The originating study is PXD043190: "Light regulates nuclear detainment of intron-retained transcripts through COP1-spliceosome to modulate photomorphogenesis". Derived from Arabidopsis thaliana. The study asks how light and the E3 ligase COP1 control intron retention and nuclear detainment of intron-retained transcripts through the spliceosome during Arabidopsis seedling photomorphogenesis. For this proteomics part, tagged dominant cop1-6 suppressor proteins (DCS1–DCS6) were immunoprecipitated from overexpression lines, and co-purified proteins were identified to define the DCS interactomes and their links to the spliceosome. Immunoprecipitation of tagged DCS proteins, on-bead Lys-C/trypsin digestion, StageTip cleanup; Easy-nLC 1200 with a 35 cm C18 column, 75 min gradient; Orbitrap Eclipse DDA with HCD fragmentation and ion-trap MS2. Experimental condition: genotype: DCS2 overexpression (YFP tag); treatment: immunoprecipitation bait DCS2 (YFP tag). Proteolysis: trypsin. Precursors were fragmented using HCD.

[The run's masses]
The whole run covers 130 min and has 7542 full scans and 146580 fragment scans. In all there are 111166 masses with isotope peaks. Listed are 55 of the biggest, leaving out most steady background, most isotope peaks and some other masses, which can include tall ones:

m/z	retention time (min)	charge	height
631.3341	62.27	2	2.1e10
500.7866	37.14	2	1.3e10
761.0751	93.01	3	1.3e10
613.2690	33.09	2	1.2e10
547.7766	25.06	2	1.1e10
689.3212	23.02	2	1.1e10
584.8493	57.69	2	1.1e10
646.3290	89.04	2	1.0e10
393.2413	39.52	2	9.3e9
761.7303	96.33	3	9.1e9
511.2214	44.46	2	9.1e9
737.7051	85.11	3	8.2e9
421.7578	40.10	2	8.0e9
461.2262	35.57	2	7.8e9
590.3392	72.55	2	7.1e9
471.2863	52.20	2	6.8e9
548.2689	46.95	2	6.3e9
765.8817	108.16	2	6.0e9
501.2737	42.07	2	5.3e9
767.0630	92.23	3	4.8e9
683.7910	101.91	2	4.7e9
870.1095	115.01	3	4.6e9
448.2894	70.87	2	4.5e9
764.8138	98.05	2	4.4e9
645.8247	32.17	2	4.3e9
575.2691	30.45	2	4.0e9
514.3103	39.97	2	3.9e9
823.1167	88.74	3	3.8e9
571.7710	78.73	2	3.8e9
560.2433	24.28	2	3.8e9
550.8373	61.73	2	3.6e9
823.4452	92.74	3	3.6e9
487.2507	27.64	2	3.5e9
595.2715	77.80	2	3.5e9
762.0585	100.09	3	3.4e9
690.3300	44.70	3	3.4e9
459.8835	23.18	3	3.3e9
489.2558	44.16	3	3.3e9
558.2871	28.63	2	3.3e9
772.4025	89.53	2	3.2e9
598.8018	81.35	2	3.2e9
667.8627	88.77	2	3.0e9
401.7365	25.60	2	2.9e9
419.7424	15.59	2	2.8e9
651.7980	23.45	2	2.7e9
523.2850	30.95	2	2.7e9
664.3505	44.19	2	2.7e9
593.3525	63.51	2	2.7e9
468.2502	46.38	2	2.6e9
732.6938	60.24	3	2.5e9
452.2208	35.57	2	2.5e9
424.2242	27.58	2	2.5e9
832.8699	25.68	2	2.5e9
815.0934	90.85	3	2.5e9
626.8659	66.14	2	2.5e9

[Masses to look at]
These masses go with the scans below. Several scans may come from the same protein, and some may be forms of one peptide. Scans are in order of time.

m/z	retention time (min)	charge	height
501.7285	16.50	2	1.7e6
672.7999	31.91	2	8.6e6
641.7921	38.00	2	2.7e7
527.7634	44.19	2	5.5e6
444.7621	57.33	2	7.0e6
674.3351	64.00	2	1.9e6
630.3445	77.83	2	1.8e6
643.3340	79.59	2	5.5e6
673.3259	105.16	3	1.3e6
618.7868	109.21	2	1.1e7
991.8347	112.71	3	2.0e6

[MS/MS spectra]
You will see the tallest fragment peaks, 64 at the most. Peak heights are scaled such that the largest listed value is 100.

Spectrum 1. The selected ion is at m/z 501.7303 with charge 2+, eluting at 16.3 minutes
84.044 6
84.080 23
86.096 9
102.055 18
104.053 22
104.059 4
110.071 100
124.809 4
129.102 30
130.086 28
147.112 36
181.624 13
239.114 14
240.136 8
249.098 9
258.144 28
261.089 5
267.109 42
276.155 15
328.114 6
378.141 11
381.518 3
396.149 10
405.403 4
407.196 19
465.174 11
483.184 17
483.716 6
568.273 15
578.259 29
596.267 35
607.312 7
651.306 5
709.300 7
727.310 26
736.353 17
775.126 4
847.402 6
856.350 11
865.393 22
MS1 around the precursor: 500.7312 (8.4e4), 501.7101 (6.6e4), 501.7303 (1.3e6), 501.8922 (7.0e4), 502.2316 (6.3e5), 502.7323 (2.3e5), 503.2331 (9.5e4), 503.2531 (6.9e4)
Top candidate: HEESIMEK
Estimated confidence: very strong, 99%
What each peak is:
m/z 147.11: y1
m/z 276.16: y2
m/z 407.20: y3
m/z 607.31: y5
m/z 736.35: y6
m/z 865.39: y7
m/z 267.11: b2
m/z 396.15: b3
m/z 483.18: b4
m/z 596.27: b5
m/z 727.31: b6
m/z 856.35: b7
m/z 129.10: y1-H2O
m/z 130.09: y1-NH3
m/z 258.14: y2-H2O
m/z 249.10: b2-H2O
m/z 378.14: b3-H2O
m/z 465.17: b4-H2O
m/z 578.26: b5-H2O
m/z 709.30: b6-H2O
m/z 239.11: a2
m/z 568.27: a5
m/z 261.09: ME internal
m/z 84.04: imm. E-H2O
m/z 84.08: imm. K-NH3
m/z 86.10: imm. L/I
m/z 102.06: imm. E
m/z 104.05: imm. M
m/z 110.07: imm. H

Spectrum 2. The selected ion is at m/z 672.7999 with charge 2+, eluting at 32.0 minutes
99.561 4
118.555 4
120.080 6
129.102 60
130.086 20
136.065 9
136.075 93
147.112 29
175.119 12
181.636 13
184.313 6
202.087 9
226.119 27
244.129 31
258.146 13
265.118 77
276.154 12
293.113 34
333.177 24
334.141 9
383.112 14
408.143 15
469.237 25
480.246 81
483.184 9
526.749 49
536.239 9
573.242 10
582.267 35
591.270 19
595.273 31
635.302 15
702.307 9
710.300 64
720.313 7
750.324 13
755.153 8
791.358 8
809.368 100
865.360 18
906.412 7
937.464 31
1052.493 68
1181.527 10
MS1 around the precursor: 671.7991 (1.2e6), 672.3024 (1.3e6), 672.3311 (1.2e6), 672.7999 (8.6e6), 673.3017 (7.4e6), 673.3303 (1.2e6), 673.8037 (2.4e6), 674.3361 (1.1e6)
Top candidate: YEDKVDDFGEK
Estimated confidence: very strong, 99%
What each peak is:
m/z 147.11: y1
m/z 276.15: y2
m/z 333.18: y3
m/z 480.25: y4
m/z 595.27: y5
m/z 710.30: y6
m/z 809.37: y7
m/z 937.46: y8
m/z 469.24: y8²⁺
m/z 1052.49: y9
m/z 526.75: y9²⁺
m/z 1181.53: y10
m/z 591.27: y10²⁺
m/z 293.11: b2
m/z 408.14: b3
m/z 536.24: b4
m/z 635.30: b5
m/z 750.32: b6
m/z 865.36: b7
m/z 129.10: y1-H2O
m/z 130.09: y1-NH3
m/z 258.15: y2-H2O
m/z 791.36: y7-H2O
m/z 582.27: y10-H2O²⁺
m/z 265.12: a2
m/z 244.13: DK internal
m/z 334.14: FGE internal
m/z 120.08: imm. F
m/z 136.08: imm. Y

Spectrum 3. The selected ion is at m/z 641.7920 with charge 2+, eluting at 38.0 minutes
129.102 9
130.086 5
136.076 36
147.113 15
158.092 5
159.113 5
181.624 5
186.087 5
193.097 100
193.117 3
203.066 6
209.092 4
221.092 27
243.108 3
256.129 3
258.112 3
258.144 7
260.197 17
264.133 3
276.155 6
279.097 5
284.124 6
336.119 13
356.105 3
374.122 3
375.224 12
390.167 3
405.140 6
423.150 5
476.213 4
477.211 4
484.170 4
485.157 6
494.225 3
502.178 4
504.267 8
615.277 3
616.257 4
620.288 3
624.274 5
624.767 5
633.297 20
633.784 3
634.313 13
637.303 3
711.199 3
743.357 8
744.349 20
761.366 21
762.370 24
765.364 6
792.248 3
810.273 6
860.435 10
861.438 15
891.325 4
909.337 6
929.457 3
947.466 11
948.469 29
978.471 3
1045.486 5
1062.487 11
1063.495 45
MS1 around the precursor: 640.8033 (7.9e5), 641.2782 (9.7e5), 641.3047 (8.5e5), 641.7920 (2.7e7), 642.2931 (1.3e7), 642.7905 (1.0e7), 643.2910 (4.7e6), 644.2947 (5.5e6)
Top candidate: GYDSVQEEDLK
Estimated confidence: very strong, 99%
What each peak is:
m/z 147.11: y1
m/z 260.20: y2
m/z 375.22: y3
m/z 504.27: y4
m/z 761.37: y6
m/z 860.44: y7
m/z 947.47: y8
m/z 1062.49: y9
m/z 221.09: b2
m/z 336.12: b3
m/z 423.15: b4
m/z 129.10: y1-H2O
m/z 130.09: y1-NH3
m/z 743.36: y6-H2O
m/z 929.46: y8-H2O
m/z 405.14: b4-H2O
m/z 193.10: a2
m/z 203.07: DS internal
m/z 279.10: YD internal
m/z 502.18: QEED internal
m/z 136.08: imm. Y

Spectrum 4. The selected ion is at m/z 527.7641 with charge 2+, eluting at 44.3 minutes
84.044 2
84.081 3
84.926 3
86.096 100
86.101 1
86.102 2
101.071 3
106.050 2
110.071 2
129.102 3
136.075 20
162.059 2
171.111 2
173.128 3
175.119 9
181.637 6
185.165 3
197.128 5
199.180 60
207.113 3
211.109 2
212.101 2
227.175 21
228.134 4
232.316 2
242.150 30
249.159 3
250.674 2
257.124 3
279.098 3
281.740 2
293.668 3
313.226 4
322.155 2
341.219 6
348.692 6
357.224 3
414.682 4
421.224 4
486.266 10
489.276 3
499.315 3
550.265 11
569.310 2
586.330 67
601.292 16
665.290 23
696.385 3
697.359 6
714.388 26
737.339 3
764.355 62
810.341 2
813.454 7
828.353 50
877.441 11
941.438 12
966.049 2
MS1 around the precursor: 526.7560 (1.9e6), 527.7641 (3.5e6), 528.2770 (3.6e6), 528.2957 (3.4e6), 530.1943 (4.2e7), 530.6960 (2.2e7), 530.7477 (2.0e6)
Top candidate: ILYDEVM[Oxidation]R
Estimated confidence: very strong, 99%
What each peak is:
m/z 175.12: y1
m/z 322.16: y2
m/z 421.22: y3
m/z 550.27: y4
m/z 665.29: y5
m/z 828.35: y6
m/z 414.68: y6²⁺
m/z 941.44: y7
m/z 227.18: b2
m/z 357.22: y3-CH4SO
m/z 486.27: y4-CH4SO
m/z 601.29: y5-CH4SO
m/z 764.36: y6-CH4SO
m/z 810.34: y6-H2O
m/z 877.44: y7-CH4SO
m/z 199.18: a2
m/z 279.10: YD internal
m/z 84.04: imm. E-H2O
m/z 86.10: imm. L/I
m/z 136.08: imm. Y

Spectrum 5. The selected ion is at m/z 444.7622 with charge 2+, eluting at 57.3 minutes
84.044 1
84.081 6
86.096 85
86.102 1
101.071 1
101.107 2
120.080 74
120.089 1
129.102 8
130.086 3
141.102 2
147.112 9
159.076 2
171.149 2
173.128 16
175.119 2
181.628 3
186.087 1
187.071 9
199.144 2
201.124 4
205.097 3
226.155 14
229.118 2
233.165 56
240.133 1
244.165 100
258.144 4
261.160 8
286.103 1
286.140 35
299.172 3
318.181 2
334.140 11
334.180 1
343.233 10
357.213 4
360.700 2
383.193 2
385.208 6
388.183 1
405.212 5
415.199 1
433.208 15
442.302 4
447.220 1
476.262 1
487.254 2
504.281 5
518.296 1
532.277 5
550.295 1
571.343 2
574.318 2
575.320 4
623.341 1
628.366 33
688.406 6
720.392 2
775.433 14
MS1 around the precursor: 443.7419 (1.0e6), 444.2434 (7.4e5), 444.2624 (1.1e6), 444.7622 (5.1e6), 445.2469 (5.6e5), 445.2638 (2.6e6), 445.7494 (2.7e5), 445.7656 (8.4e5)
Top candidate: LFGEVVPK
Estimated confidence: very strong, 99%
What each peak is:
m/z 147.11: y1
m/z 244.17: y2
m/z 343.23: y3
m/z 442.30: y4
m/z 571.34: y5
m/z 628.37: y6
m/z 775.43: y7
m/z 261.16: b2
m/z 318.18: b3
m/z 447.22: b4
m/z 129.10: y1-H2O
m/z 130.09: y1-NH3
m/z 226.16: y2-H2O
m/z 233.17: a2
m/z 159.08: GE-CO internal
m/z 171.15: VV-CO internal
m/z 187.07: GE internal
m/z 199.14: VV internal
m/z 201.12: EV-CO internal
m/z 205.10: FG internal
m/z 229.12: EV internal
m/z 286.14: GEV internal
m/z 334.14: FGE internal
m/z 385.21: GEVV internal
m/z 433.21: FGEV internal
m/z 84.04: imm. E-H2O
m/z 84.08: imm. K-NH3
m/z 86.10: imm. L/I
m/z 101.11: imm. K
m/z 120.08: imm. F

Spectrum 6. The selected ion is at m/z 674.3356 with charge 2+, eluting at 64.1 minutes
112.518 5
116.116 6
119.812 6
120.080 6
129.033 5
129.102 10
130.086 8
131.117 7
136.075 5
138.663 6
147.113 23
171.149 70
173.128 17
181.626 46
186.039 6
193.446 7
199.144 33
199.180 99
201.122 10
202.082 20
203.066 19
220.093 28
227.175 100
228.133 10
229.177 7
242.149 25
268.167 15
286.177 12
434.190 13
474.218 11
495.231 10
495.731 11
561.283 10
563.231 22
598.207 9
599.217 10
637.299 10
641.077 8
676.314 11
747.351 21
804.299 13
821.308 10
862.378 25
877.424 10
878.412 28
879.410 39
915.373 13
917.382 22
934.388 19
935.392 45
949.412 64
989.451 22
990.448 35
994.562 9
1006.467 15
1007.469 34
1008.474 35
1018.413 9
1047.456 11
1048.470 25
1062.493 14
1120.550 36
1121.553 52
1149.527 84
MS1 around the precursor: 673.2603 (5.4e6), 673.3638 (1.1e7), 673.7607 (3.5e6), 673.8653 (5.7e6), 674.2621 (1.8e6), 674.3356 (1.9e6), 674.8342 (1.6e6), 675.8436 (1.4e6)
Top candidate: VVSLSDAIEDDGK
Estimated confidence: very strong, 99%
What each peak is:
m/z 147.11: y1
m/z 434.19: y4
m/z 563.23: y5
m/z 676.31: y6
m/z 747.35: y7
m/z 862.38: y8
m/z 949.41: y9
m/z 1062.49: y10
m/z 1149.53: y11
m/z 199.14: b2
m/z 286.18: b3
m/z 129.10: y1-H2O
m/z 130.09: y1-NH3
m/z 268.17: b3-H2O
m/z 171.15: a2

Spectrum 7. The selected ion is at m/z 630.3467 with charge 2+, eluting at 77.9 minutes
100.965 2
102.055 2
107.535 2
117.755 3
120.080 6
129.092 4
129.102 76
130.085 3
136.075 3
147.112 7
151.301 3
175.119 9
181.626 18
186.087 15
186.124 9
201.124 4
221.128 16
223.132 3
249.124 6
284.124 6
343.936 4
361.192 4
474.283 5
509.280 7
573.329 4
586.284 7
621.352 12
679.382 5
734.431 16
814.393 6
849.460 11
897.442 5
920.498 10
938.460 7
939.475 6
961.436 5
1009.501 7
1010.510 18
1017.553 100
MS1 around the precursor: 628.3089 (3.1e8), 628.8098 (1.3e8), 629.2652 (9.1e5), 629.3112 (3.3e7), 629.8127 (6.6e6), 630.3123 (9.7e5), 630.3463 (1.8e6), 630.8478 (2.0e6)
Top candidate: GGKPADIFLWR
Estimated confidence: very strong, 99%
What each peak is:
m/z 175.12: y1
m/z 474.28: y3
m/z 621.35: y4
m/z 734.43: y5
m/z 849.46: y6
m/z 920.50: y7
m/z 1017.55: y8
m/z 509.28: y8²⁺
m/z 573.33: y9²⁺
m/z 186.12: GK internal
m/z 284.12: PAD internal
m/z 120.08: imm. F

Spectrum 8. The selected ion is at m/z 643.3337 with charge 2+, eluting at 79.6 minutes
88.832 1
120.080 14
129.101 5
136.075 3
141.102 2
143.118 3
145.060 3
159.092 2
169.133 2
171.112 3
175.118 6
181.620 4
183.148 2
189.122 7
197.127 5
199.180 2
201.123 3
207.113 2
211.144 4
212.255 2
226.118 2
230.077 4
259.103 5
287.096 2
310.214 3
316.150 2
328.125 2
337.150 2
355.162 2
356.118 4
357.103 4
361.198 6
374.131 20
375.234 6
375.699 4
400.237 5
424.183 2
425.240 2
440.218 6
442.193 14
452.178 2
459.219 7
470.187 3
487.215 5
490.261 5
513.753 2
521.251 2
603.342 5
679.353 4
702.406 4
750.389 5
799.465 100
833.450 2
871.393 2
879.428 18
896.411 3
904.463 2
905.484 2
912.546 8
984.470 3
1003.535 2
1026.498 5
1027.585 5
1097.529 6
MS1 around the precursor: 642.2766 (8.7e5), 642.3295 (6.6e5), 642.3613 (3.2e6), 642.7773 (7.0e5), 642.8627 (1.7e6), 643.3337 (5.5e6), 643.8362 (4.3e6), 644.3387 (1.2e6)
Top candidate: SGNDLPVIDLSR
Estimated confidence: strong, 90%
What each peak is:
m/z 175.12: y1
m/z 375.23: y3
m/z 490.26: y4
m/z 603.34: y5
m/z 702.41: y6
m/z 799.47: y7
m/z 400.24: y7²⁺
m/z 912.55: y8
m/z 1027.59: y9
m/z 145.06: b2
m/z 259.10: b3
m/z 374.13: b4
m/z 487.22: b5
m/z 356.12: b4-H2O
m/z 357.10: b4-NH3
m/z 470.19: b5-NH3
m/z 459.22: a5
m/z 169.13: PV-CO internal
m/z 183.15: LP-CO internal
m/z 197.13: PV internal
m/z 201.12: LS internal
m/z 211.14: LP internal
m/z 230.08: ND internal
m/z 287.10: GND internal
m/z 310.21: LPV internal
m/z 316.15: DLS internal
m/z 425.24: DLPV internal

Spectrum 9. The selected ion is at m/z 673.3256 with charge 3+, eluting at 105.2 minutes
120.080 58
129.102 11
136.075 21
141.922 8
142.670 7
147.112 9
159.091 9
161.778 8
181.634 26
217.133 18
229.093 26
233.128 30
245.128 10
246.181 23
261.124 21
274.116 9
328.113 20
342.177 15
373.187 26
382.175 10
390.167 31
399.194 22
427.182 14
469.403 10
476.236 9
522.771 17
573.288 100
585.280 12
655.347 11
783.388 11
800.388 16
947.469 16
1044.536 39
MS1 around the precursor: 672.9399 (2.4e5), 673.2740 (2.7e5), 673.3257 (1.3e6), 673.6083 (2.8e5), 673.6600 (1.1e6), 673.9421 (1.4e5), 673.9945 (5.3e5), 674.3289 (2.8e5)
Top candidate: NNLGWPYEPFQVPDDVK
Estimated confidence: very strong, 99%
What each peak is:
m/z 147.11: y1
m/z 246.18: y2
m/z 476.24: y4
m/z 573.29: y5
m/z 1044.54: y9
m/z 522.77: y9²⁺
m/z 229.09: b2
m/z 342.18: b3
m/z 399.19: b4
m/z 585.28: b5
m/z 129.10: y1-H2O
m/z 783.39: y7-NH3
m/z 382.18: b4-NH3
m/z 217.13: PF-CO internal
m/z 233.13: PY-CO internal
m/z 245.13: PF internal
m/z 261.12: PY internal
m/z 328.11: PDD internal
m/z 373.19: PFQ internal
m/z 390.17: PYE internal
m/z 427.18: VPDD internal
m/z 120.08: imm. F
m/z 136.08: imm. Y
m/z 159.09: imm. W

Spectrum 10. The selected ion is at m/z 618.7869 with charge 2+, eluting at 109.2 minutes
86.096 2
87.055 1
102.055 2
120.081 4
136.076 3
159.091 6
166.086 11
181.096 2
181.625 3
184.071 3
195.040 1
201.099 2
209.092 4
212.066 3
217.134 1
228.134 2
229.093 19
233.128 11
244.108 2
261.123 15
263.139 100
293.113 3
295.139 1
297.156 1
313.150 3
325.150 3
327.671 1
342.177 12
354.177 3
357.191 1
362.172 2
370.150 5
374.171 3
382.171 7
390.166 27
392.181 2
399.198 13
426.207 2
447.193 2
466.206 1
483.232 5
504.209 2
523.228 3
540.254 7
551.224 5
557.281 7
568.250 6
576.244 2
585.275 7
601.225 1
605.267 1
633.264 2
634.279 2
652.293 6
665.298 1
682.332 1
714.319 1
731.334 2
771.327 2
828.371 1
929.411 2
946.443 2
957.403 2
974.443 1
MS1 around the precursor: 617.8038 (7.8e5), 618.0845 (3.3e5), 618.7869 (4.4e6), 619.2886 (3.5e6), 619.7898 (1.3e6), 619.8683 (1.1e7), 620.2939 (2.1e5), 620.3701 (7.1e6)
Relative to scan 9, this peptide measures about 781.40 Da lighter. The peaks in common include that scan's b2, b3, b4 and b5. Moved by the same mass: that scan's y9 to 263.14 (y2 here).
Top candidate: NNLGWPYEPF
Estimated confidence: very strong, 99%
What each peak is:
m/z 166.09: y1
m/z 263.14: y2
m/z 392.18: y3
m/z 652.29: y5
m/z 229.09: b2
m/z 342.18: b3
m/z 399.20: b4
m/z 585.28: b5
m/z 682.33: b6
m/z 974.44: b8
m/z 374.17: y3-H2O
m/z 212.07: b2-NH3
m/z 325.15: b3-NH3
m/z 382.17: b4-NH3
m/z 568.25: b5-NH3
m/z 665.30: b6-NH3
m/z 828.37: b7-NH3
m/z 957.40: b8-NH3
m/z 87.06: a1
m/z 201.10: a2
m/z 557.28: a5
m/z 946.44: a8
m/z 228.13: NL internal
m/z 233.13: PY-CO internal
m/z 244.11: GW internal
m/z 261.12: PY internal
m/z 293.11: YE internal
m/z 357.19: LGW internal
m/z 390.17: PYE internal
m/z 576.24: WPYE internal
m/z 86.10: imm. L/I
m/z 102.06: imm. E
m/z 120.08: imm. F
m/z 136.08: imm. Y
m/z 159.09: imm. W

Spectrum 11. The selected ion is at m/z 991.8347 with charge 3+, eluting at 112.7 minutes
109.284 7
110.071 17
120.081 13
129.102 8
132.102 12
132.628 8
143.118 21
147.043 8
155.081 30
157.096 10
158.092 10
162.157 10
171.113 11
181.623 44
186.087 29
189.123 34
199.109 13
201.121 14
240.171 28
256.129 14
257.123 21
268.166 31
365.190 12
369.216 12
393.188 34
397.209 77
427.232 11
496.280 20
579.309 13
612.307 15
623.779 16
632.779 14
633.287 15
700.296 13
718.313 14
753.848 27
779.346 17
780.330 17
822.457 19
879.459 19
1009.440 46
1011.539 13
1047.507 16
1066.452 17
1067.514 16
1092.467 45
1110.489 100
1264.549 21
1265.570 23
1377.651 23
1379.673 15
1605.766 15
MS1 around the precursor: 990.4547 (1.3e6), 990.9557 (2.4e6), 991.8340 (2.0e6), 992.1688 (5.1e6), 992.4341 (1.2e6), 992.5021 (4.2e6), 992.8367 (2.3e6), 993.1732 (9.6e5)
Top candidate: TPGHPENFETPGIEVTTGPLGQGIANAVGL
Estimated confidence: strong, 90%
What each peak is:
m/z 132.10: y1
m/z 189.12: y2
m/z 199.11: b2
m/z 256.13: b3
m/z 393.19: b4
m/z 1009.44: b9
m/z 1110.49: b10
m/z 1264.55: b12
m/z 632.78: b12²⁺
m/z 1377.65: b13
m/z 753.85: b14²⁺
m/z 1605.77: b15
m/z 1379.67: y28-NH3²⁺
m/z 1092.47: b10-H2O
m/z 623.78: b12-H2O²⁺
m/z 171.11: a2
m/z 129.10: VG-CO internal
m/z 155.08: PG internal
m/z 157.10: VG internal
m/z 158.09: GQ-CO internal
m/z 186.09: GQ internal
m/z 257.12: ANA internal
m/z 268.17: PGI internal
m/z 369.22: TPGI internal
m/z 397.21: PGIE internal
m/z 496.28: PGIEV internal
m/z 110.07: imm. H
m/z 120.08: imm. F

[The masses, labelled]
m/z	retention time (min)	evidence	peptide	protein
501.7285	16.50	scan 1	HEESIMEK	RTNLB3
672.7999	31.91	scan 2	YEDKVDDFGEK	RTNLB3
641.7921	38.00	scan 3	GYDSVQEEDLK	TKL-1
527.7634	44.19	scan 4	ILYDEVM[Oxidation]R	TKL-1
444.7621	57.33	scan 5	LFGEVVPK	CYP20-3
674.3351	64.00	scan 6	VVSLSDAIEDDGK	At2g17340
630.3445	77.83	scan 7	GGKPADIFLWR	RTNLB3 (or a close relative)
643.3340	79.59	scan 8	SGNDLPVIDLSR	At2g17340
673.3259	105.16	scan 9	NNLGWPYEPFQVPDDVK	TKL-1
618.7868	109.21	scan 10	NNLGWPYEPF	TKL-1 (or a close relative)
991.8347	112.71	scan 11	TPGHPENFETPGIEVTTGPLGQGIANAVGL	TKL-1

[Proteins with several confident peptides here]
- Scans 1, 2 and 7: 3 peptides of Reticulon-like protein B3 (RTNLB3, Q9SH59). These scans cover residues 7-14, 61-71 and 209-219 of its 255 residues. 1 of the peptides could also come from a close relative.
- Scans 3, 4, 9, 10 and 11: 5 peptides of Transketolase-1, chloroplastic (TKL-1, Q8RWV0). These scans cover residues 116-123, 156-166, 175-204 and 354-370 of its 741 residues. 1 of the peptides could also come from a close relative.
- Scans 6 and 8: 2 peptides of Damage-control phosphatase At2g17340 (At2g17340, Q949P3). These scans cover residues 138-150 and 289-300 of its 367 residues.